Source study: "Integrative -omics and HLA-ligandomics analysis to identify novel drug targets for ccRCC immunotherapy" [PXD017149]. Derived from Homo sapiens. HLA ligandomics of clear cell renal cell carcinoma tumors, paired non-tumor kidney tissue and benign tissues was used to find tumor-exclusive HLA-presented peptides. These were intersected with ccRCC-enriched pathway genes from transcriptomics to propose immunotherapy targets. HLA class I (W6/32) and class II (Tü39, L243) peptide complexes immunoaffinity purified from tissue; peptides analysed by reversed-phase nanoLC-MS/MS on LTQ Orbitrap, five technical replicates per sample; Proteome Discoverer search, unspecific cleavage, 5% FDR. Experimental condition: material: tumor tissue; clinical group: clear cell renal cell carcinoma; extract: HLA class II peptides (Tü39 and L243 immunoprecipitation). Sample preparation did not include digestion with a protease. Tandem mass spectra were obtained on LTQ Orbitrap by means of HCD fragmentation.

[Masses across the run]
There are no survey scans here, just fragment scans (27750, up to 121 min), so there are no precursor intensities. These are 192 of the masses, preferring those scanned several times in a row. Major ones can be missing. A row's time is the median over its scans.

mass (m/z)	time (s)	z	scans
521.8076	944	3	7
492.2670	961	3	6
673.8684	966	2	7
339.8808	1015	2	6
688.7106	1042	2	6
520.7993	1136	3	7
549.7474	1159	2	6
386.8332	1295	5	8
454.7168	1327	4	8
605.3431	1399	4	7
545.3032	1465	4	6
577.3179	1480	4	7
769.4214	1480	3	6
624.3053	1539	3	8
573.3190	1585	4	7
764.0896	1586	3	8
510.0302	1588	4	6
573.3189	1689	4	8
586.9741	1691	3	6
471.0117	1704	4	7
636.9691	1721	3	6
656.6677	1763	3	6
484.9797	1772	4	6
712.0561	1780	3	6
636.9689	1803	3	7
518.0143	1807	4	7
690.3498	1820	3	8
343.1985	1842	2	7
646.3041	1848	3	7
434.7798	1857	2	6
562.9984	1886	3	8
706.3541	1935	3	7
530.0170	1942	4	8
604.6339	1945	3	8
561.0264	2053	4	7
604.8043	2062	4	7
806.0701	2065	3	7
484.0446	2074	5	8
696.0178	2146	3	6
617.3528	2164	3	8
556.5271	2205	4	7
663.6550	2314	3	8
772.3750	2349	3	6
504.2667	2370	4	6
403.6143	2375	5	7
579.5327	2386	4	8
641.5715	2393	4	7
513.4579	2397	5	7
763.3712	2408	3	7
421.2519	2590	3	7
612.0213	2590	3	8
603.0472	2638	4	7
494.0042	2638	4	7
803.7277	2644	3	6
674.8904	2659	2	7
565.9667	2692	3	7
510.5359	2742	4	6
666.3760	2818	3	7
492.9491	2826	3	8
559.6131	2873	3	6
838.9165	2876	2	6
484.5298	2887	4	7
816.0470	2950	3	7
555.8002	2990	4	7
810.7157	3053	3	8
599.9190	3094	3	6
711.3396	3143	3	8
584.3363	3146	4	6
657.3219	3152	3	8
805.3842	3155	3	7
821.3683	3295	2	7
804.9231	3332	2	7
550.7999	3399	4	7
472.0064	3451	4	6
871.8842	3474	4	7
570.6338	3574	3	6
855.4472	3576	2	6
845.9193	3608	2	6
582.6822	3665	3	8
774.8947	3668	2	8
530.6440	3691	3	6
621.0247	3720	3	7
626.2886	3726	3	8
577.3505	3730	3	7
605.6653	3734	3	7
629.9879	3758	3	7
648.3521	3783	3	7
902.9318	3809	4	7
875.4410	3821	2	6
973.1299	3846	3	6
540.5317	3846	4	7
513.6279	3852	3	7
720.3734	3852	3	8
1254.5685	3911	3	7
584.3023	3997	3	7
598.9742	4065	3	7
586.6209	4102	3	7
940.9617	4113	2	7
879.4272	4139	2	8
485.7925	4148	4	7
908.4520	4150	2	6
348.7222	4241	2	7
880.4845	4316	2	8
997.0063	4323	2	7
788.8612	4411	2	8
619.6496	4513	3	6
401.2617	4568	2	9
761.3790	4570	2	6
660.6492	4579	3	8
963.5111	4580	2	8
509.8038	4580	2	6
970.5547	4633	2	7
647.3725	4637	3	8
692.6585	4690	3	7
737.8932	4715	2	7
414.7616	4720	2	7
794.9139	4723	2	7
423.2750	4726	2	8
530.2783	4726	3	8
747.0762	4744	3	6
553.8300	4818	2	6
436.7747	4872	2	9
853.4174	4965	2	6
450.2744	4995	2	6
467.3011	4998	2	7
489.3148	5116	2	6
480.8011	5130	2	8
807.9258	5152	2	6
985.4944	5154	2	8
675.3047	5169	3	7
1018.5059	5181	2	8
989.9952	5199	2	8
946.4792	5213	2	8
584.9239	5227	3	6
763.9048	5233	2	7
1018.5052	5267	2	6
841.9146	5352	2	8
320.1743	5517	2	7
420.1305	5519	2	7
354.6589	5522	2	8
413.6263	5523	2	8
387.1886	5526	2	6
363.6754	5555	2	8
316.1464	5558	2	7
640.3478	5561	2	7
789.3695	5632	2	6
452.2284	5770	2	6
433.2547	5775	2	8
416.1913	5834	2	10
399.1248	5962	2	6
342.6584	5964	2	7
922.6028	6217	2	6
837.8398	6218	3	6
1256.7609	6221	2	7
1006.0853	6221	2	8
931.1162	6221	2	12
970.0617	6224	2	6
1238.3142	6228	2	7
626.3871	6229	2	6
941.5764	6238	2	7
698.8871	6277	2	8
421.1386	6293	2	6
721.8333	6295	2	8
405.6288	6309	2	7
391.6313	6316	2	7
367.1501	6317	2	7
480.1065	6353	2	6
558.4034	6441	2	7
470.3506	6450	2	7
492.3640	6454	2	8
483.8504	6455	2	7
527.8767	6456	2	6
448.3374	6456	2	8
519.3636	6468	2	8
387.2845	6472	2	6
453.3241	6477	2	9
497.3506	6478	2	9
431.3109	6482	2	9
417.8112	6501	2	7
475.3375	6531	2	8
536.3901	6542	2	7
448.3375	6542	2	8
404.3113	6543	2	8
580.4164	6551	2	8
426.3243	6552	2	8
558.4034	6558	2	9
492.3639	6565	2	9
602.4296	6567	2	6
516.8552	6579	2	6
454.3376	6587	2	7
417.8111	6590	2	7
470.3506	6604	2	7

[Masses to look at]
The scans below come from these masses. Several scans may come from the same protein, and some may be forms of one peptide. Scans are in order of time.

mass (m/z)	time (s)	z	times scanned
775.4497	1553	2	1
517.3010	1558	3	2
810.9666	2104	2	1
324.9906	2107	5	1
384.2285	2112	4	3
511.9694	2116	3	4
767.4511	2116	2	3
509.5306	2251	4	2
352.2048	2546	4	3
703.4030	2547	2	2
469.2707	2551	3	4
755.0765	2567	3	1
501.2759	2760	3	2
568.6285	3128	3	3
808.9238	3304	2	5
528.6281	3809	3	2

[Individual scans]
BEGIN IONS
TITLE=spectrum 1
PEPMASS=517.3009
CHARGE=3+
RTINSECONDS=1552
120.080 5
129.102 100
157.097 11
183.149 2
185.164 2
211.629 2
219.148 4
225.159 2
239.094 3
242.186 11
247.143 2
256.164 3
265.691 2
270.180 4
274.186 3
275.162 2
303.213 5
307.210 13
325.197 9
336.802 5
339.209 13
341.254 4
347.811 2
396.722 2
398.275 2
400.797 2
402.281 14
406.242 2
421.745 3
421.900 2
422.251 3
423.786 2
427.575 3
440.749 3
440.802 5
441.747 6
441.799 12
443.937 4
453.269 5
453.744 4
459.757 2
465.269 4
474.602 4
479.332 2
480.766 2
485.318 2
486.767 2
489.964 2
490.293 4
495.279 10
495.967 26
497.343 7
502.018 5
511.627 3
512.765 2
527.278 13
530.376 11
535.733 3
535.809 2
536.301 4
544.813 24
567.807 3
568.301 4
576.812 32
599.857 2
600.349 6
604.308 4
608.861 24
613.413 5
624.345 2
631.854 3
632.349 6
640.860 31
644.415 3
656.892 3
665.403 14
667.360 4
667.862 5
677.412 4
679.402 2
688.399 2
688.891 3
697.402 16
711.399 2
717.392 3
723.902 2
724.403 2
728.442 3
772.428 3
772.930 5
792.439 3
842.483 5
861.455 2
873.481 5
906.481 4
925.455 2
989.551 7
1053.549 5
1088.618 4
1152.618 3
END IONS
Proposed sequence: GVIKVFNDM(ox)KVRK
Posterior probability: 0.99
Other possibilities: -
Labelled peaks:
m/z 120.080: Imm-F
m/z 129.102: a2
m/z 157.097: b2
m/z 219.148: int. VF-CO
m/z 242.186: a3
m/z 247.143: int. VF
m/z 265.691: y4(2+)
m/z 270.180: b3
m/z 303.213: y2
m/z 307.210: y5-CH4SO(2+)
m/z 339.209: y5(2+)
m/z 341.254: int. VIK
m/z 396.722: y6(2+)
m/z 398.275: b4
m/z 402.281: y3
m/z 421.745: y7-CH4SO(2+)
m/z 427.575: y10(3+)
m/z 453.744: y7(2+)
m/z 465.269: y11(3+)
m/z 479.332: b5-H2O
m/z 495.279: y8-CH4SO(2+)
m/z 495.967: precursor-CH4SO(3+)
m/z 497.343: b5
m/z 511.627: precursor-NH3(3+)
m/z 527.278: y8(2+)
m/z 530.376: y4
m/z 544.813: y9-CH4SO(2+)
m/z 567.807: y9-H2O(2+)
m/z 568.301: y9-NH3(2+)
m/z 576.812: y9(2+)
m/z 608.861: y10-CH4SO(2+)
m/z 613.413: y5-CH4SO
m/z 624.345: b11(2+)
m/z 631.854: y10-H2O(2+)
m/z 632.349: y10-NH3(2+)
m/z 640.860: y10(2+)
m/z 644.415: b6
m/z 665.403: y11-CH4SO(2+)
m/z 677.412: y5
m/z 688.399: y11-H2O(2+)
m/z 688.891: y11-NH3(2+)
m/z 697.402: y11(2+)
m/z 728.442: y6-CH4SO
m/z 792.439: y6
m/z 842.483: y7-CH4SO
m/z 873.481: b8
m/z 906.481: y7
m/z 989.551: y8-CH4SO
m/z 1053.549: y8
m/z 1088.618: y9-CH4SO
m/z 1152.618: y9

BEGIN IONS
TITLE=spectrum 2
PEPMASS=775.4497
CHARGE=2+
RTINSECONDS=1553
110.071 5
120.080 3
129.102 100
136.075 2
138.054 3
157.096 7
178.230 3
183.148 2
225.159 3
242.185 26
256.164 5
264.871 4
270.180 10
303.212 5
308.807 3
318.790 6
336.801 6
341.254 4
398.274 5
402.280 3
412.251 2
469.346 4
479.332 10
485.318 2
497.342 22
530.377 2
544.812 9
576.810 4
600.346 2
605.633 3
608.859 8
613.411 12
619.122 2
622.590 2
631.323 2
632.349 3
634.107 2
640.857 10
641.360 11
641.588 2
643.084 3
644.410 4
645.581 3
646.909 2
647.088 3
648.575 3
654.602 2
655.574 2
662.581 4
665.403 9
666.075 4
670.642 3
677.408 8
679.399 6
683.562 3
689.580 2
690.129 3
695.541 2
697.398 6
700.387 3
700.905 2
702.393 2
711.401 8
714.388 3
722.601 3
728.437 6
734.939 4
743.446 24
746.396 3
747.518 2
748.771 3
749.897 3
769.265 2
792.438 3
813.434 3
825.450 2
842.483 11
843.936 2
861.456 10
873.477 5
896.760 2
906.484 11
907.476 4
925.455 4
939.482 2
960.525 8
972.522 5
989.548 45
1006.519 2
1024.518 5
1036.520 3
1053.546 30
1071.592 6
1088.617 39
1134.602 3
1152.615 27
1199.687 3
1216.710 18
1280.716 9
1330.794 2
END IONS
Same neutral mass as scan 1, at another charge and at about the same time. Shared peaks include that scan's y5, y6, y7, y8, y9, y9(2+), y10(2+) and y11(2+).
Proposed sequence: GVIKVFNDM(ox)KVRK
Posterior probability: 0.99
Other possibilities: -
Labelled peaks:
m/z 120.080: Imm-F
m/z 129.102: a2
m/z 157.096: b2
m/z 242.185: a3
m/z 270.180: b3
m/z 303.212: y2
m/z 341.254: int. VIK
m/z 398.274: b4
m/z 402.280: y3
m/z 469.346: a5
m/z 479.332: b5-H2O
m/z 497.342: b5
m/z 530.377: y4
m/z 544.812: y9-CH4SO(2+)
m/z 576.810: y9(2+)
m/z 608.859: y10-CH4SO(2+)
m/z 613.411: y5-CH4SO
m/z 632.349: y10-NH3(2+)
m/z 640.857: y10(2+)
m/z 641.360: y10(2+) isotope
m/z 644.410: b6
m/z 665.403: y11-CH4SO(2+)
m/z 677.408: y5
m/z 697.398: y11(2+)
m/z 702.393: b12(2+)
m/z 728.437: y6-CH4SO
m/z 743.446: precursor-CH4SO(2+)
m/z 792.438: y6
m/z 842.483: y7-CH4SO
m/z 873.477: b8
m/z 906.484: y7
m/z 989.548: y8-CH4SO
m/z 1036.520: y8-NH3
m/z 1053.546: y8
m/z 1088.617: y9-CH4SO
m/z 1134.602: y9-H2O
m/z 1152.615: y9
m/z 1216.710: y10-CH4SO
m/z 1280.716: y10

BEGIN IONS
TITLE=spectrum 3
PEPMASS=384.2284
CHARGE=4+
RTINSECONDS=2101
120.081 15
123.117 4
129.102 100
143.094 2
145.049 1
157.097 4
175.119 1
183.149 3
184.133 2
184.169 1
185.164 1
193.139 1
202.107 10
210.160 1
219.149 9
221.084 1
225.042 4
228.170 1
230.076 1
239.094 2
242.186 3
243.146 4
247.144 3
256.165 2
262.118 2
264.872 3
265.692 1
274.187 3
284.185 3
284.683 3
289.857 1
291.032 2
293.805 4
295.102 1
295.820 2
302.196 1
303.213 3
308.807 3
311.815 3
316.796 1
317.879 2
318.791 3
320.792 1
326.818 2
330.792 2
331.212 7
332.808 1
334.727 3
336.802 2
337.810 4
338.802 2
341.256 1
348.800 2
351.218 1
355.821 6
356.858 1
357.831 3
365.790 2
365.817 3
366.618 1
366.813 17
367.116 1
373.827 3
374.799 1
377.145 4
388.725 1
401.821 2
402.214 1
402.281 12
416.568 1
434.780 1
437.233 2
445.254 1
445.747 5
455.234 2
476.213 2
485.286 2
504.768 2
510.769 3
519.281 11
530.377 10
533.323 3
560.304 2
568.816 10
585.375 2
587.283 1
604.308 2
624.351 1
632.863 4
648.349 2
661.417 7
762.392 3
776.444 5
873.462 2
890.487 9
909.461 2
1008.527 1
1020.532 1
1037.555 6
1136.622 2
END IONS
Relative to scan 1, the neutral mass is about 16.00 Da lighter. Shared peaks include scan 1's b2, y2, y3, y4 and y4(2+). Shifted by that mass, divided by the ion's charge: scan 1's y5 to 661.417, y5(2+) to 331.212, y6 to 776.444, y6(2+) to 388.725, y7 to 890.487.
Proposed sequence: GVIKVFNDMKVRK
Posterior probability: 0.99
Other possibilities: -
Labelled peaks:
m/z 120.081: Imm-F
m/z 129.102: a2
m/z 157.097: b2
m/z 219.149: int. VF-CO
m/z 228.170: int. KV
m/z 230.076: int. ND
m/z 242.186: a3
m/z 247.144: int. VF
m/z 262.118: int. FN
m/z 265.692: y4(2+)
m/z 303.213: y2
m/z 331.212: y5(2+)
m/z 341.256: int. VIK
m/z 377.145: int. FND
m/z 388.725: y6(2+)
m/z 402.281: y3
m/z 437.233: y7-NH3(2+)
m/z 445.747: y7(2+)
m/z 476.213: int. VFND
m/z 510.769: y8-NH3(2+)
m/z 519.281: y8(2+)
m/z 530.377: y4
m/z 560.304: y9-NH3(2+)
m/z 568.816: y9(2+)
m/z 624.351: y10-NH3(2+)
m/z 632.863: y10(2+)
m/z 661.417: y5
m/z 776.444: y6
m/z 873.462: y7-NH3
m/z 890.487: y7
m/z 1020.532: y8-NH3
m/z 1037.555: y8
m/z 1136.622: y9

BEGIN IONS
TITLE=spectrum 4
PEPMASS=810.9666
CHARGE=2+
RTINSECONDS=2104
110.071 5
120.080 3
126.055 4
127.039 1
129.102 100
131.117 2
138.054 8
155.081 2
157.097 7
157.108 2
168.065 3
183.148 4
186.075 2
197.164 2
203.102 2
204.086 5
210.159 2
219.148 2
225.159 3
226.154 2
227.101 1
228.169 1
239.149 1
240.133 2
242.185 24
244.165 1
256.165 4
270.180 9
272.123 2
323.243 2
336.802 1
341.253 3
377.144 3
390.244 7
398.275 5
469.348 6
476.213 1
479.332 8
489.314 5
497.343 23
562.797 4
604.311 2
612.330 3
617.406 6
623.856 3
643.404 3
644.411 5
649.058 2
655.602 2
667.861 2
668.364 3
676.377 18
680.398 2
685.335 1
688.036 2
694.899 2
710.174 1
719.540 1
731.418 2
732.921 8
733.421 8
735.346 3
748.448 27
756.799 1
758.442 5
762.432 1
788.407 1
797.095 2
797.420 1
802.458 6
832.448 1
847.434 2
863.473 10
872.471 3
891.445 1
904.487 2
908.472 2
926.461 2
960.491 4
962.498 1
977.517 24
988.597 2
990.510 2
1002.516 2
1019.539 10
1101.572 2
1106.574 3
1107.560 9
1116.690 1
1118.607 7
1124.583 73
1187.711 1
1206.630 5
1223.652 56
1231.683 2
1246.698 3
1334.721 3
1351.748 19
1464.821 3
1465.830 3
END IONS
Relative to scan 3, this peptide measures about 87.03 Da heavier. The peaks in common include scan 3's b2. Moved by the same mass: that scan's y2 to 390.244 (y3 here), y3 to 489.314 (y4 here), y4 to 617.406 (y5 here), y5 to 748.448 (y6 here), y6 to 863.473 (y7 here).
Proposed sequence: GVIKVFNDMKVRKS
Posterior probability: 0.99
Other possibilities: -
Labelled peaks:
m/z 120.080: Imm-F
m/z 129.102: a2
m/z 157.097: b2
m/z 228.169: int. KV
m/z 242.185: a3
m/z 270.180: b3
m/z 341.253: int. VIK
m/z 377.144: int. FND
m/z 390.244: y3
m/z 398.275: b4
m/z 469.348: a5
m/z 476.213: int. VFND
m/z 479.332: b5-H2O
m/z 489.314: y4
m/z 497.343: b5
m/z 562.797: y9(2+)
m/z 612.330: y10(2+)
m/z 617.406: y5
m/z 644.411: b6
m/z 667.861: y11-NH3(2+)
m/z 668.364: y11-NH3(2+) isotope
m/z 676.377: y11(2+)
m/z 731.418: y6-NH3
m/z 732.921: y12(2+)
m/z 733.421: y12(2+) isotope
m/z 748.448: y6
m/z 802.458: precursor-NH3(2+)
m/z 863.473: y7
m/z 960.491: y8-NH3
m/z 977.517: y8
m/z 1106.574: y9-H2O
m/z 1107.560: y9-NH3
m/z 1124.583: y9
m/z 1206.630: y10-NH3
m/z 1223.652: y10
m/z 1231.683: b11
m/z 1334.721: y11-NH3
m/z 1351.748: y11
m/z 1464.821: y12
m/z 1465.830: y12 isotope

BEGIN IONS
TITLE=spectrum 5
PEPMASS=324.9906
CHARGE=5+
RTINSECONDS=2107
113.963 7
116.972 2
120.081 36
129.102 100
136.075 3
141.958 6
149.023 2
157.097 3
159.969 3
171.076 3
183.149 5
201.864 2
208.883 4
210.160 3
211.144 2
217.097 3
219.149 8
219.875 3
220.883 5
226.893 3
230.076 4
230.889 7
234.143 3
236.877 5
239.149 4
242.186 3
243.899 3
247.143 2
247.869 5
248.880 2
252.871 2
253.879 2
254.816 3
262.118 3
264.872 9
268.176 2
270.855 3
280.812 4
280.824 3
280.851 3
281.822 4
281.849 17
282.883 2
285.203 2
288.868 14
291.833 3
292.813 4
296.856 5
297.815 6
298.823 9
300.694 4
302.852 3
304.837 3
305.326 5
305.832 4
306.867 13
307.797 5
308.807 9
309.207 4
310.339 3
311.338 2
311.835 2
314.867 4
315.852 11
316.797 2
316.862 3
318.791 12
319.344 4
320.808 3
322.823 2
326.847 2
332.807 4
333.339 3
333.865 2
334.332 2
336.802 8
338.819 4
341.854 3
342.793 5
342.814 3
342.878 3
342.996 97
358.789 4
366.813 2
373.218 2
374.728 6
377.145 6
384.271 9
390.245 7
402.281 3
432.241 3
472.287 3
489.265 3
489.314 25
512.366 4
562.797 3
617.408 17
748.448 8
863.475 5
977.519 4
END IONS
Same neutral mass as scan 4, in a different charge state and at about the same time. Recurring here: that scan's b2, y3, y4, y5, y6, y7, y8 and y9(2+).
Proposed sequence: GVIKVFNDMKVRKS
Posterior probability: 0.99
Other possibilities: -
Labelled peaks:
m/z 120.081: Imm-F
m/z 129.102: a2
m/z 157.097: b2
m/z 234.143: y2
m/z 242.186: a3
m/z 300.694: y5-NH3(2+)
m/z 309.207: y5(2+)
m/z 373.218: y3-NH3
m/z 374.728: y6(2+)
m/z 377.145: int. FND
m/z 384.271: int. KVR
m/z 390.245: y3
m/z 432.241: y7(2+)
m/z 472.287: y4-NH3
m/z 489.265: y8(2+)
m/z 489.314: y4
m/z 512.366: int. KVRK
m/z 562.797: y9(2+)
m/z 617.408: y5
m/z 748.448: y6
m/z 863.475: y7
m/z 977.519: y8

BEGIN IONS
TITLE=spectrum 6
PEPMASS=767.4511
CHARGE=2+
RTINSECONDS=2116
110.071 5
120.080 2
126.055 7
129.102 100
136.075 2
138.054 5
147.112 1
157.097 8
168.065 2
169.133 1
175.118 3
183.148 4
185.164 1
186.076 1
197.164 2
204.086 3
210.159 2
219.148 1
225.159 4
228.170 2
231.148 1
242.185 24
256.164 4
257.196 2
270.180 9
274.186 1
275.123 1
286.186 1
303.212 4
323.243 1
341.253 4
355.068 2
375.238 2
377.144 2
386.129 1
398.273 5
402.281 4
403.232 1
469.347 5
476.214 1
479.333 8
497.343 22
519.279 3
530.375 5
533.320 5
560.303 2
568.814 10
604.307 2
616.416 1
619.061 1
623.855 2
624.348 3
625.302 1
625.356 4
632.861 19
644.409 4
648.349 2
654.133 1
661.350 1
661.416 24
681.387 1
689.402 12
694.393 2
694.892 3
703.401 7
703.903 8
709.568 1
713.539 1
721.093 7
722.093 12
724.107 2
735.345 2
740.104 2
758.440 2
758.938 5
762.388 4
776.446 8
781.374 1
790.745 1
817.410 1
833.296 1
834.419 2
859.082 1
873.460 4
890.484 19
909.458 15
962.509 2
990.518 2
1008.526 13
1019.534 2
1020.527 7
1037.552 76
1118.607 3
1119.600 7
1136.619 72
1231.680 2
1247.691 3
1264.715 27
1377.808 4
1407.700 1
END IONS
The same neutral mass as scan 3, at another charge and at about the same time. The peaks in common include that scan's y5, y6, y7, y8, y8(2+), y9, y9(2+) and y10(2+).
Proposed sequence: GVIKVFNDMKVRK
Posterior probability: 0.99
Other possibilities: -
Labelled peaks:
m/z 120.080: Imm-F
m/z 129.102: a2
m/z 147.112: y1
m/z 157.097: b2
m/z 228.170: int. KV
m/z 242.185: a3
m/z 270.180: b3
m/z 286.186: y2-NH3
m/z 303.212: y2
m/z 341.253: int. VIK
m/z 375.238: int. KVF
m/z 377.144: int. FND
m/z 398.273: b4
m/z 402.281: y3
m/z 469.347: a5
m/z 476.214: int. VFND
m/z 479.333: b5-H2O
m/z 497.343: b5
m/z 519.279: y8(2+)
m/z 530.375: y4
m/z 560.303: y9-NH3(2+)
m/z 568.814: y9(2+)
m/z 616.416: a6
m/z 623.855: y10-H2O(2+)
m/z 624.348: y10-NH3(2+)
m/z 632.861: y10(2+)
m/z 644.409: b6
m/z 661.416: y5
m/z 689.402: y11(2+)
m/z 694.393: b12(2+)
m/z 694.892: b12(2+) isotope
m/z 758.440: precursor-H2O(2+)
m/z 758.938: precursor-NH3(2+)
m/z 776.446: y6
m/z 873.460: y7-NH3
m/z 890.484: y7
m/z 1019.534: y8-H2O
m/z 1020.527: y8-NH3
m/z 1037.552: y8
m/z 1118.607: y9-H2O
m/z 1119.600: y9-NH3
m/z 1136.619: y9
m/z 1231.680: b11
m/z 1247.691: y10-NH3
m/z 1264.715: y10
m/z 1377.808: y11

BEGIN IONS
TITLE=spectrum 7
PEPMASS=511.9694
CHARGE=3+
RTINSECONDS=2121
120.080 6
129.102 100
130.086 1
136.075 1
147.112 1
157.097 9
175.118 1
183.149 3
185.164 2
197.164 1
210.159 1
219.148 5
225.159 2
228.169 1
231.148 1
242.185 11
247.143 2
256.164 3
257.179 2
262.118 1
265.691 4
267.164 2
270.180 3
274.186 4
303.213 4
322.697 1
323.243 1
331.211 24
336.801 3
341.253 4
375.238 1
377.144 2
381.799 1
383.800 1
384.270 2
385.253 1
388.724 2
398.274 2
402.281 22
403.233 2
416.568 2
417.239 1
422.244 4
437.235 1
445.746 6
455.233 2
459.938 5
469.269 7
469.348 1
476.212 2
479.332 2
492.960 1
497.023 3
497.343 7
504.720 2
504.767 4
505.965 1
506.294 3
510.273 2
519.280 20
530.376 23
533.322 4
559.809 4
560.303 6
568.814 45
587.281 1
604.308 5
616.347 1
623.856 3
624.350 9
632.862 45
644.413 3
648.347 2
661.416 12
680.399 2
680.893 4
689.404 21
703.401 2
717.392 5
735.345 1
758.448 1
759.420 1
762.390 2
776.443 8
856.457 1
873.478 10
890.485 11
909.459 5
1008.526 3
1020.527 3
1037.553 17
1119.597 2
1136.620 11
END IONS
The same neutral mass as scan 6, at another charge and at about the same time. Shared peaks include that scan's y6, y7, y8, y8(2+), y9, y9(2+), y10(2+) and y11(2+).
Proposed sequence: GVIKVFNDMKVRK
Posterior probability: 0.99
Other possibilities: -
Labelled peaks:
m/z 120.080: Imm-F
m/z 129.102: a2
m/z 130.086: y1-NH3
m/z 147.112: y1
m/z 157.097: b2
m/z 219.148: int. VF-CO
m/z 228.169: int. KV
m/z 242.185: a3
m/z 247.143: int. VF
m/z 257.179: y4-NH3(2+)
m/z 262.118: int. FN
m/z 265.691: y4(2+)
m/z 270.180: b3
m/z 303.213: y2
m/z 322.697: y5-NH3(2+)
m/z 331.211: y5(2+)
m/z 341.253: int. VIK
m/z 375.238: int. KVF
m/z 377.144: int. FND
m/z 384.270: y3-H2O
m/z 385.253: y3-NH3
m/z 388.724: y6(2+)
m/z 398.274: b4
m/z 402.281: y3
m/z 422.244: y10(3+)
m/z 437.235: y7-NH3(2+)
m/z 445.746: y7(2+)
m/z 459.938: y11(3+)
m/z 469.348: a5
m/z 476.212: int. VFND
m/z 479.332: b5-H2O
m/z 492.960: y12(3+)
m/z 497.343: b5
m/z 505.965: precursor-H2O(3+)
m/z 506.294: precursor-NH3(3+)
m/z 510.273: y8-H2O(2+)
m/z 519.280: y8(2+)
m/z 530.376: y4
m/z 559.809: y9-H2O(2+)
m/z 560.303: y9-NH3(2+)
m/z 568.814: y9(2+)
m/z 616.347: b11(2+)
m/z 623.856: y10-H2O(2+)
m/z 624.350: y10-NH3(2+)
m/z 632.862: y10(2+)
m/z 644.413: b6
m/z 661.416: y5
m/z 680.399: y11-H2O(2+)
m/z 680.893: y11-NH3(2+)
m/z 689.404: y11(2+)
m/z 758.448: b7
m/z 759.420: y6-NH3
m/z 776.443: y6
m/z 856.457: b8-NH3
m/z 873.478: b8
m/z 890.485: y7
m/z 1020.527: y8-NH3
m/z 1037.553: y8
m/z 1119.597: y9-NH3
m/z 1136.620: y9

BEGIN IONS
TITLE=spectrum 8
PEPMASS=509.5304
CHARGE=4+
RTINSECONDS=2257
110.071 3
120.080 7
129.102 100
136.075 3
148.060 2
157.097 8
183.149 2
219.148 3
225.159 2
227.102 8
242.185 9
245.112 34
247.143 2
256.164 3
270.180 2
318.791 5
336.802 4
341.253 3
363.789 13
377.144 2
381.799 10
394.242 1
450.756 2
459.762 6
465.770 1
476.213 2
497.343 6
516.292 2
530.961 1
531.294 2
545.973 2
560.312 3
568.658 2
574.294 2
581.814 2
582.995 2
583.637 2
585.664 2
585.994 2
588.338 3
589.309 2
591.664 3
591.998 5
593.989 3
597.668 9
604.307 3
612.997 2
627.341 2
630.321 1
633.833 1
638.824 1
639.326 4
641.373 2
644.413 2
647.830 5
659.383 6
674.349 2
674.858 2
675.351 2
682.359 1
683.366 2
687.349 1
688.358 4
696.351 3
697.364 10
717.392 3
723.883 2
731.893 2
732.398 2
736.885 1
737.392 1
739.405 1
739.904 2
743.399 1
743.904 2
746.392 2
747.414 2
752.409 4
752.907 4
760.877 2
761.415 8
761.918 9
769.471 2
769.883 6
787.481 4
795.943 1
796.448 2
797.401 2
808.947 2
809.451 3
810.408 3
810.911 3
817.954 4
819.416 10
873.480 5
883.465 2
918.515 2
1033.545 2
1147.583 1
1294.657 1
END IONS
Compared with scan 4, this peptide measures about 414.17 Da heavier. The peaks in common include that scan's b2, b3, b5 and b6. Shifted by that mass, divided by the ion's charge: scan 4's y9(2+) to 769.883 (y13(2+) here), y10(2+) to 819.416 (y14(2+) here), y11(2+) to 883.465 (y15(2+) here).
Proposed sequence: GVIKVFNDMKVRKSSTPE
Posterior probability: 0.99
Other possibilities: -
Labelled peaks:
m/z 120.080: Imm-F
m/z 129.102: a2
m/z 148.060: y1
m/z 157.097: b2
m/z 219.148: int. VF-CO
m/z 227.102: y2-H2O
m/z 242.185: a3
m/z 245.112: y2
m/z 247.143: int. VF
m/z 270.180: b3
m/z 341.253: int. VIK
m/z 377.144: int. FND
m/z 476.213: int. VFND
m/z 497.343: b5
m/z 516.292: y9(2+)
m/z 581.814: y10(2+)
m/z 589.309: y15(3+)
m/z 597.668: b16(3+)
m/z 639.326: y11(2+)
m/z 644.413: b6
m/z 687.349: y12-H2O(2+)
m/z 696.351: y12(2+)
m/z 760.877: y13-H2O(2+)
m/z 769.883: y13(2+)
m/z 810.408: y14-H2O(2+)
m/z 810.911: y14-NH3(2+)
m/z 819.416: y14(2+)
m/z 873.480: b8
m/z 883.465: y15(2+)

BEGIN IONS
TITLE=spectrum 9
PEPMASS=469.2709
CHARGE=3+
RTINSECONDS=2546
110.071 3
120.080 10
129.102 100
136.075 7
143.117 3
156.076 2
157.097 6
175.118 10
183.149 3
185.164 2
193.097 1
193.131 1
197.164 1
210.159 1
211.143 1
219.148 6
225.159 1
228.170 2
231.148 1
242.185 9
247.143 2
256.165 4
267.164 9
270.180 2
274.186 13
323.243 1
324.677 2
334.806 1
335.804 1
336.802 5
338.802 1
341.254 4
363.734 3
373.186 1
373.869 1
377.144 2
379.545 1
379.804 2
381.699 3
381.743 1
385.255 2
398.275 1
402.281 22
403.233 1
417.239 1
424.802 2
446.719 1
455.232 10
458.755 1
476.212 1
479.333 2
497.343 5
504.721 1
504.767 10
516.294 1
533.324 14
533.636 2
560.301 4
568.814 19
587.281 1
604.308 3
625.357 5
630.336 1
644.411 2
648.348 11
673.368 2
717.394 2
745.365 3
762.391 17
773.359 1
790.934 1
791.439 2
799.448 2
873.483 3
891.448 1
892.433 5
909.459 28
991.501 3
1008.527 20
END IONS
Against scan 3, the neutral mass is about 128.09 Da lighter. The peaks in common include that scan's b2. Moved by the same mass, divided by the ion's charge: scan 3's y2 to 175.118 (y1 here), y3 to 274.186 (y2 here), y4 to 402.281 (y3 here), y5 to 533.324 (y4 here), y5(2+) to 267.164 (y4(2+) here).
Proposed sequence: GVIKVFNDMKVR
Posterior probability: 0.99
Other possibilities: -
Labelled peaks:
m/z 120.080: Imm-F
m/z 129.102: a2
m/z 157.097: b2
m/z 175.118: y1
m/z 193.131: y3-NH3(2+)
m/z 219.148: int. VF-CO
m/z 228.170: int. KV
m/z 242.185: a3
m/z 247.143: int. VF
m/z 267.164: y4(2+)
m/z 270.180: b3
m/z 274.186: y2
m/z 324.677: y5(2+)
m/z 341.254: int. VIK
m/z 373.186: y6-NH3(2+)
m/z 377.144: int. FND
m/z 379.545: y9(3+)
m/z 381.699: y6(2+)
m/z 385.255: y3-NH3
m/z 398.275: b4
m/z 402.281: y3
m/z 417.239: y10(3+)
m/z 446.719: y7-NH3(2+)
m/z 455.232: y7(2+)
m/z 476.212: int. VFND
m/z 479.333: b5-H2O
m/z 497.343: b5
m/z 504.767: y8(2+)
m/z 516.294: y4-NH3
m/z 533.324: y4
m/z 560.301: y9-NH3(2+)
m/z 568.814: y9(2+)
m/z 625.357: y10(2+)
m/z 630.336: y5-H2O
m/z 644.411: b6
m/z 648.348: y5
m/z 745.365: y6-NH3
m/z 762.391: y6
m/z 873.483: b8
m/z 891.448: y7-H2O
m/z 892.433: y7-NH3
m/z 909.459: y7
m/z 991.501: y8-NH3
m/z 1008.527: y8

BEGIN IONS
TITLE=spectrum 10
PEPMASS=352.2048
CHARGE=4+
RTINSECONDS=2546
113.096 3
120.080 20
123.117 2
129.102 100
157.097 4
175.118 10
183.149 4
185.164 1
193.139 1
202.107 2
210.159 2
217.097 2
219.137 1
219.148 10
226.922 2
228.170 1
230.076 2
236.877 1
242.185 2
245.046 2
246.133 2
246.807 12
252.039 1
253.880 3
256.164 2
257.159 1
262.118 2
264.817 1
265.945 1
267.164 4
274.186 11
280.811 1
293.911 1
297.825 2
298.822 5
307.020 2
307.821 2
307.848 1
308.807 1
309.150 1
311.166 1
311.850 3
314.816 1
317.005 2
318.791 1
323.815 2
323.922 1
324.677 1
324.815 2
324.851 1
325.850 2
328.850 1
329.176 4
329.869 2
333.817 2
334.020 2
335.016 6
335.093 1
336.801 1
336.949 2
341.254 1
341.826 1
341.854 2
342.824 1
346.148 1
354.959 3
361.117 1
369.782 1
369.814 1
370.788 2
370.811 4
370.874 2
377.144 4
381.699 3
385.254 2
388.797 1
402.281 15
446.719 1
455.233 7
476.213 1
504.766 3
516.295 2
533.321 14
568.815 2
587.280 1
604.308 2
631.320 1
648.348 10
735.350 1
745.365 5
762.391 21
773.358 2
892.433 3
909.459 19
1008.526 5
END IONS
Same neutral mass as scan 9, in a different charge state and at about the same time. Shared peaks include scan 9's y5(2+), y6, y6(2+), y7, y7(2+), y8, y8(2+) and y9(2+).
Proposed sequence: GVIKVFNDMKVR
Posterior probability: 0.99
Other possibilities: -
Labelled peaks:
m/z 120.080: Imm-F
m/z 129.102: a2
m/z 157.097: b2
m/z 175.118: y1
m/z 228.170: int. KV
m/z 230.076: int. ND
m/z 242.185: a3
m/z 257.159: y2-NH3
m/z 262.118: int. FN
m/z 267.164: y4(2+)
m/z 274.186: y2
m/z 324.677: y5(2+)
m/z 341.254: int. VIK
m/z 361.117: int. NDM
m/z 377.144: int. FND
m/z 381.699: y6(2+)
m/z 385.254: y3-NH3
m/z 402.281: y3
m/z 446.719: y7-NH3(2+)
m/z 455.233: y7(2+)
m/z 476.213: int. VFND
m/z 504.766: y8(2+)
m/z 516.295: y4-NH3
m/z 533.321: y4
m/z 568.815: y9(2+)
m/z 631.320: y5-NH3
m/z 648.348: y5
m/z 745.365: y6-NH3
m/z 762.391: y6
m/z 892.433: y7-NH3
m/z 909.459: y7
m/z 1008.526: y8

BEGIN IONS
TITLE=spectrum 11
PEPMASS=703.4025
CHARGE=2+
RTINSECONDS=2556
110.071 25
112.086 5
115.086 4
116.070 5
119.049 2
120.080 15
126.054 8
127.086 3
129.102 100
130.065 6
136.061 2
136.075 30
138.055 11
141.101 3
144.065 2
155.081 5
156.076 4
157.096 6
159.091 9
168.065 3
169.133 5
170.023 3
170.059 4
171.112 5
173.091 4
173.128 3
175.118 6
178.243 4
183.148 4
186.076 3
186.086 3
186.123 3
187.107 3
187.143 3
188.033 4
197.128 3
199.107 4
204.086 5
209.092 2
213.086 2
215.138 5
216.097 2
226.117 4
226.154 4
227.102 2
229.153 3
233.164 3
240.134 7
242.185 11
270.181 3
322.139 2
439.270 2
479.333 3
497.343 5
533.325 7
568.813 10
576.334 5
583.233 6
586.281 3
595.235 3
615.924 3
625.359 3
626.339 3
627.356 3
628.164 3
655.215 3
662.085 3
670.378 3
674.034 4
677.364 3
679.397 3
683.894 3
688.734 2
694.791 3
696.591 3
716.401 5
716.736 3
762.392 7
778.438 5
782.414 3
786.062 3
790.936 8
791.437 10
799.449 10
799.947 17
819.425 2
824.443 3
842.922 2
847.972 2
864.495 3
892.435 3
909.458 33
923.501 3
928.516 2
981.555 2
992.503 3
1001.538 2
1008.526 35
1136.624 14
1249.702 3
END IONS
Same neutral mass as scan 10, in a different charge state and at about the same time. Shared peaks include scan 10's b2, y1, y4, y6, y7, y8 and y9(2+).
Proposed sequence: GVIKVFNDMKVR
Posterior probability: 0.99
Other possibilities: -
Labelled peaks:
m/z 112.086: Imm-R-NH3
m/z 120.080: Imm-F
m/z 129.102: a2
m/z 157.096: b2
m/z 175.118: y1
m/z 242.185: a3
m/z 270.181: b3
m/z 479.333: b5-H2O
m/z 497.343: b5
m/z 533.325: y4
m/z 568.813: y9(2+)
m/z 625.359: y10(2+)
m/z 762.392: y6
m/z 892.435: y7-NH3
m/z 909.458: y7
m/z 1008.526: y8
m/z 1136.624: y9
m/z 1249.702: y10

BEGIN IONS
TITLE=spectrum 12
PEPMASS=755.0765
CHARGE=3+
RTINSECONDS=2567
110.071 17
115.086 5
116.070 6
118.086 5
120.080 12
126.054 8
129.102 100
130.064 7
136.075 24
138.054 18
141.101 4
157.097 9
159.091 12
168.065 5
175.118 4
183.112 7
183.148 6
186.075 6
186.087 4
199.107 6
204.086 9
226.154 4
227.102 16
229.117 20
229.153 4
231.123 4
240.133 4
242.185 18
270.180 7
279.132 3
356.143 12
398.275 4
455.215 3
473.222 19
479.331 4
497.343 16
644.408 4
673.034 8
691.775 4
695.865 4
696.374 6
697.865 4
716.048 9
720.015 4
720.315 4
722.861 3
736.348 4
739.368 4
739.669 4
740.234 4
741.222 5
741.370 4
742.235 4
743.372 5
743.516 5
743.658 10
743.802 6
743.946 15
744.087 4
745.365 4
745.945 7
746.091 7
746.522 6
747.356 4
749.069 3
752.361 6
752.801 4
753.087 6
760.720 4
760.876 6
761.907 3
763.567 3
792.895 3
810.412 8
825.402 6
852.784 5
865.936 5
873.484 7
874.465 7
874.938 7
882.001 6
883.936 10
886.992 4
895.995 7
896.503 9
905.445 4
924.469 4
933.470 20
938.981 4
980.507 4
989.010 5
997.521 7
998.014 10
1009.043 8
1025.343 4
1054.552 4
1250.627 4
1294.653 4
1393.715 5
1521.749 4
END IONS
Compared with scan 8, this peptide measures about 228.12 Da heavier. Recurring here: scan 8's b2, b3, b5, b6 and b8. Moved by the same mass, divided by the ion's charge: scan 8's y2 to 473.222 (y4 here), y10(2+) to 695.865 (y12(2+) here), y13(2+) to 883.936 (y15(2+) here), y14(2+) to 933.470 (y16(2+) here), y15(2+) to 997.521 (y17(2+) here).
Proposed sequence: GVIKVFNDMKVRKSSTPEEV
Posterior probability: 0.90
Other possibilities: -
Labelled peaks:
m/z 118.086: y1
m/z 120.080: Imm-F
m/z 129.102: a2
m/z 157.097: b2
m/z 199.107: int. TP
m/z 227.102: int. PE
m/z 229.117: y2-H2O
m/z 242.185: a3
m/z 270.180: b3
m/z 356.143: int. PEE
m/z 398.275: b4
m/z 455.215: y4-H2O
m/z 473.222: y4
m/z 479.331: b5-H2O
m/z 497.343: b5
m/z 644.408: b6
m/z 695.865: y12(2+)
m/z 696.374: y12(2+) isotope
m/z 749.069: precursor-H2O(3+)
m/z 873.484: b8
m/z 874.938: y15-H2O(2+)
m/z 883.936: y15(2+)
m/z 886.992: b16-H2O(2+)
m/z 895.995: b16(2+)
m/z 896.503: b16(2+) isotope
m/z 924.469: y16-H2O(2+)
m/z 933.470: y16(2+)
m/z 989.010: y17-NH3(2+)
m/z 997.521: y17(2+)
m/z 998.014: y17(2+) isotope
m/z 1009.043: b18(2+)

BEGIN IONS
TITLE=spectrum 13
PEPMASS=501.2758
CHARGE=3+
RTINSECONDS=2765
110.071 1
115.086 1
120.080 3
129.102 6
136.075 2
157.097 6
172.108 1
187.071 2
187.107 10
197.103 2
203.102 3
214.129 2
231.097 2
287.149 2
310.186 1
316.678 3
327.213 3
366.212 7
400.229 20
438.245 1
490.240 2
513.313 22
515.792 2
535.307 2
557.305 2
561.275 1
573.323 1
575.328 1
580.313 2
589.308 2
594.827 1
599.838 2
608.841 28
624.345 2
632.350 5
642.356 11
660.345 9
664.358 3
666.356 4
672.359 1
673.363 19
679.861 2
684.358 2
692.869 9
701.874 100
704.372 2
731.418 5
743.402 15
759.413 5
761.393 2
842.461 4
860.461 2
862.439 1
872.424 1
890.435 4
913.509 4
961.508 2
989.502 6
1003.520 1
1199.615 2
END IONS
Proposed sequence: VGEFRAVTELGRPA
Posterior probability: 0.99
Other possibilities: -
Labelled peaks:
m/z 120.080: Imm-F
m/z 129.102: a2
m/z 157.097: b2
m/z 172.108: y3(2+)
m/z 187.071: int. GE
m/z 187.107: y2
m/z 203.102: int. TE-CO
m/z 214.129: int. GR
m/z 231.097: int. TE
m/z 327.213: int. RAV
m/z 400.229: y4
m/z 490.240: int. GEFR
m/z 513.313: y5
m/z 535.307: y10(2+)
m/z 580.313: b11(2+)
m/z 589.308: b5
m/z 599.838: y11-H2O(2+)
m/z 608.841: y11(2+)
m/z 624.345: y6-H2O
m/z 632.350: a6
m/z 642.356: y6
m/z 660.345: b6
m/z 664.358: y12-H2O(2+)
m/z 673.363: y12(2+)
m/z 692.869: y13-H2O(2+)
m/z 701.874: y13(2+)
m/z 731.418: a7
m/z 743.402: y7
m/z 759.413: b7
m/z 860.461: b8
m/z 913.509: y9
m/z 961.508: a9
m/z 989.502: b9

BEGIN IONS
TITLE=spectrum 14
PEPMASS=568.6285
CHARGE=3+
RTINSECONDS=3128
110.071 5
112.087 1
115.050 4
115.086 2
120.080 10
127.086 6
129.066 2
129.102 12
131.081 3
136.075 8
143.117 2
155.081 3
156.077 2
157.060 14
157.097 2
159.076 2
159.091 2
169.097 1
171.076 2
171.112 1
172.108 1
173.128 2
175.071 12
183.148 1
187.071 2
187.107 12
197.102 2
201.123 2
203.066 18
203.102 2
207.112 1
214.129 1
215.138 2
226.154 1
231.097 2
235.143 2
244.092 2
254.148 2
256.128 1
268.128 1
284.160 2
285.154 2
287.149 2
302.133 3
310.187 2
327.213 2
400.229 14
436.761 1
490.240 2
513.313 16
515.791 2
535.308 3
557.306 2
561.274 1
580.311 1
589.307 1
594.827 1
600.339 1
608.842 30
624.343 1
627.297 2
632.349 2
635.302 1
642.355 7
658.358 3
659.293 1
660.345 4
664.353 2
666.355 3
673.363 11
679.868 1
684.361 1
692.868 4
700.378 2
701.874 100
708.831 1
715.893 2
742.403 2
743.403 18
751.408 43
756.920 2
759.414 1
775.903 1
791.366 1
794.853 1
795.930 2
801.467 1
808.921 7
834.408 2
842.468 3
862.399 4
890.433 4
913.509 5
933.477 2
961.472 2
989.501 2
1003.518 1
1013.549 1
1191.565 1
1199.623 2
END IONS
Compared with scan 13, this peptide measures about 202.06 Da heavier. The peaks in common include scan 13's y5, y6, y7, y9, y10(2+), y11(2+), y12(2+) and y13(2+). Shifted by that mass: scan 13's b5 to 791.366 (b7 here), b6 to 862.399 (b8 here), b7 to 961.472 (b9 here), b9 to 1191.565 (b11 here).
Proposed sequence: SDVGEFRAVTELGRPA
Posterior probability: 0.99
Other possibilities: -
Labelled peaks:
m/z 112.087: Imm-R-NH3
m/z 120.080: Imm-F
m/z 129.102: int. VG-CO
m/z 143.117: int. AV-CO
m/z 157.097: int. VG
m/z 159.076: int. GE-CO
m/z 169.097: y2-H2O
m/z 171.112: int. AV
m/z 172.108: y3(2+)
m/z 173.128: int. VT-CO
m/z 175.071: a2
m/z 187.071: int. GE
m/z 187.107: y2
m/z 201.123: int. VT
m/z 203.066: b2
m/z 203.102: int. TE-CO
m/z 214.129: int. GR
m/z 231.097: int. TE
m/z 302.133: b3
m/z 327.213: int. RAV
m/z 400.229: y4
m/z 490.240: int. GEFR
m/z 513.313: y5
m/z 535.308: y10(2+)
m/z 608.842: y11(2+)
m/z 624.343: y6-H2O
m/z 642.355: y6
m/z 664.353: y12-H2O(2+)
m/z 673.363: y12(2+)
m/z 692.868: y13-H2O(2+)
m/z 701.874: y13(2+)
m/z 742.403: y14-H2O(2+)
m/z 743.403: y7
m/z 751.408: y14(2+)
m/z 791.366: b7
m/z 808.921: y15(2+)
m/z 834.408: a8
m/z 842.468: y8
m/z 862.399: b8
m/z 913.509: y9
m/z 933.477: a9
m/z 961.472: b9
m/z 1191.565: b11

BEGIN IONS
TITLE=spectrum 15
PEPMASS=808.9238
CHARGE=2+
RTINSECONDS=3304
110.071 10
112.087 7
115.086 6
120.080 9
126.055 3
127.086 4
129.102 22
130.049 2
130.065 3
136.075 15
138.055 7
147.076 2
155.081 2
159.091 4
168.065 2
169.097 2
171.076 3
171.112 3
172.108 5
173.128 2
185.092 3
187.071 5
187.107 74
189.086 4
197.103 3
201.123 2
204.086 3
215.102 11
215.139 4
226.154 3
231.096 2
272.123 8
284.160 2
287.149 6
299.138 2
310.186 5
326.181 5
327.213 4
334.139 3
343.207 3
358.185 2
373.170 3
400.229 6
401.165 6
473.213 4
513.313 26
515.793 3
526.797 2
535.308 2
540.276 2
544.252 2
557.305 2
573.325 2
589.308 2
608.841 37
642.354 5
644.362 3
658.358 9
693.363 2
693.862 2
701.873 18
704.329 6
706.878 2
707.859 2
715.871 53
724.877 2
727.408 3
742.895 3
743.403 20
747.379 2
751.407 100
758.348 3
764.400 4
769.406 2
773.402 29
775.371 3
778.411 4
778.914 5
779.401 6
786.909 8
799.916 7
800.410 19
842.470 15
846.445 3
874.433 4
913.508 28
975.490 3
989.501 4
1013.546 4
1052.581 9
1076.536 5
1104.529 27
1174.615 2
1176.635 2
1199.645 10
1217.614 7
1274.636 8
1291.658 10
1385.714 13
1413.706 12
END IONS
Against scan 14, this peptide measures about 87.03 Da lighter. The peaks in common include scan 14's y6, y7, y8, y9, y10(2+), y11(2+), y13(2+) and y14(2+). Moved by the same mass: scan 14's b3 to 215.102 (b2 here), b7 to 704.329 (b6 here), b8 to 775.371 (b7 here), b9 to 874.433 (b8 here), b11 to 1104.529 (b10 here).
Proposed sequence: DVGEFRAVTELGRPA
Posterior probability: 0.99
Other possibilities: -
Labelled peaks:
m/z 112.087: Imm-R-NH3
m/z 120.080: Imm-F
m/z 169.097: y2-H2O
m/z 171.112: int. AV
m/z 173.128: int. VT-CO
m/z 187.071: int. GE
m/z 187.107: y2
m/z 201.123: int. VT
m/z 215.102: b2
m/z 231.096: int. TE
m/z 272.123: b3
m/z 326.181: y3-NH3
m/z 327.213: int. RAV
m/z 334.139: int. GEF
m/z 343.207: y3
m/z 373.170: a4
m/z 400.229: y4
m/z 401.165: b4
m/z 513.313: y5
m/z 526.797: y10-NH3(2+)
m/z 535.308: y10(2+)
m/z 544.252: b10-NH3(2+)
m/z 608.841: y11(2+)
m/z 642.354: y6
m/z 693.363: y13-NH3(2+)
m/z 693.862: y13-NH3(2+) isotope
m/z 701.873: y13(2+)
m/z 704.329: b6
m/z 715.871: b13(2+)
m/z 742.895: y14-NH3(2+)
m/z 743.403: y7
m/z 747.379: a7
m/z 751.407: y14(2+)
m/z 758.348: b7-NH3
m/z 764.400: b14(2+)
m/z 775.371: b7
m/z 799.916: precursor-H2O(2+)
m/z 800.410: precursor-NH3(2+)
m/z 842.470: y8
m/z 846.445: a8
m/z 874.433: b8
m/z 913.508: y9
m/z 975.490: b9
m/z 1052.581: y10-NH3
m/z 1076.536: a10
m/z 1104.529: b10
m/z 1199.645: y11-NH3
m/z 1217.614: b11
m/z 1274.636: b12
m/z 1385.714: y13-NH3
m/z 1413.706: b13-NH3

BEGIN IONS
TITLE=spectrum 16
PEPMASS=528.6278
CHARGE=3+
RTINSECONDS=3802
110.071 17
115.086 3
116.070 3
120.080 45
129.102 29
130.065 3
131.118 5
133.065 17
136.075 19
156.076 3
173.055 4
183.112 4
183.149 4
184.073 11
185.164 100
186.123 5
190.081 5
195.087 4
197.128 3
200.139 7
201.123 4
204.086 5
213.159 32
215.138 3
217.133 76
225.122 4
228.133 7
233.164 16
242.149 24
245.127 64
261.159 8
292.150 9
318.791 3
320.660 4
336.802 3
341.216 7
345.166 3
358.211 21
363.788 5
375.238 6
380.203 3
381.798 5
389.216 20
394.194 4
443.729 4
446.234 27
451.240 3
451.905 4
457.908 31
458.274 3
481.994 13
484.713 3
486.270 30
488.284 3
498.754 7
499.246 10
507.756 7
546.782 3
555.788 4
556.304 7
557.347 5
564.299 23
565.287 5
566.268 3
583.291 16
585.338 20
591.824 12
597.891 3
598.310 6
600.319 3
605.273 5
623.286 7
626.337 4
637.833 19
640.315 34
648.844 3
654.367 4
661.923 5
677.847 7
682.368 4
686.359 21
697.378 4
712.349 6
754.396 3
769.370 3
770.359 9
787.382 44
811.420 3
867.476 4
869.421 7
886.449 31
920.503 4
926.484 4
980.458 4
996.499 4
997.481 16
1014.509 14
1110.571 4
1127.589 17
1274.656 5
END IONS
Proposed sequence: IVPFLQVFGHGKANG
Posterior probability: 0.99
Other possibilities: -
Labelled peaks:
m/z 110.071: Imm-H
m/z 120.080: Imm-F
m/z 173.055: y2-NH3
m/z 185.164: a2
m/z 186.123: int. GK
m/z 190.081: y2
m/z 195.087: int. GH
m/z 197.128: int. VP
m/z 200.139: int. KA
m/z 213.159: b2
m/z 217.133: int. PF-CO
m/z 228.133: int. QV
m/z 233.164: int. FL-CO
m/z 242.149: int. LQ
m/z 245.127: int. PF
m/z 261.159: int. FL
m/z 292.150: y6(2+)
m/z 320.660: y7(2+)
m/z 341.216: int. LQV
m/z 358.211: int. PFL
m/z 380.203: int. GHGK
m/z 389.216: y4
m/z 394.194: y8(2+)
m/z 443.729: y9(2+)
m/z 446.234: y5
m/z 457.908: y13(3+)
m/z 486.270: int. PFLQ
m/z 488.284: int. FLQV
m/z 499.246: y10-NH3(2+)
m/z 507.756: y10(2+)
m/z 555.788: y11-NH3(2+)
m/z 564.299: y11(2+)
m/z 566.268: y6-NH3
m/z 583.291: y6
m/z 585.338: int. PFLQV
m/z 623.286: y7-NH3
m/z 637.833: y12(2+)
m/z 640.315: y7
m/z 677.847: y13-NH3(2+)
m/z 686.359: y13(2+)
m/z 770.359: y8-NH3
m/z 787.382: y8
m/z 869.421: y9-NH3
m/z 886.449: y9
m/z 997.481: y10-NH3
m/z 1014.509: y10
m/z 1110.571: y11-NH3
m/z 1127.589: y11
m/z 1274.656: y12

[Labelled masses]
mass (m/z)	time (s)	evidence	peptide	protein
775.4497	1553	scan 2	GVIKVFNDM(ox)KVRK	CFL1
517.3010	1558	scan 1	GVIKVFNDM(ox)KVRK	CFL1
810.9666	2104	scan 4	GVIKVFNDMKVRKS	CFL1
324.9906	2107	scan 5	GVIKVFNDMKVRKS	CFL1
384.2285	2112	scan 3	GVIKVFNDMKVRK	CFL1
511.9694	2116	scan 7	GVIKVFNDMKVRK	CFL1
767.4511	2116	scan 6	GVIKVFNDMKVRK	CFL1
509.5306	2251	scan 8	GVIKVFNDMKVRKSSTPE	CFL1
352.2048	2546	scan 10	GVIKVFNDMKVR	CFL1
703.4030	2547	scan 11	GVIKVFNDMKVR	CFL1
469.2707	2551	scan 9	GVIKVFNDMKVR	CFL1
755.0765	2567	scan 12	GVIKVFNDMKVRKSSTPEEV	CFL1
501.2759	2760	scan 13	VGEFRAVTELGRPA	HLA-DPB1
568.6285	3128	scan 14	SDVGEFRAVTELGRPA	HLA-DPB1
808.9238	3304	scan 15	DVGEFRAVTELGRPA	HLA-DPB1
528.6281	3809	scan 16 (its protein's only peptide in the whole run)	IVPFLQVFGHGKANG	SLC12A7 (or a close relative) (rests on one peptide)

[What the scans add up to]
- Scans 1, 2, 3, 4, 5, 6, 7, 8, 9, 10, 11 and 12: 5 peptides of Cofilin-1 (CFL1, P23528). These scans cover residues 10-29 of its 166 residues.
- Scans 13, 14 and 15: 3 peptides of HLA class II histocompatibility antigen, DP beta 1 chain (HLA-DPB1, P04440). These scans cover residues 69-84 of its 258 residues.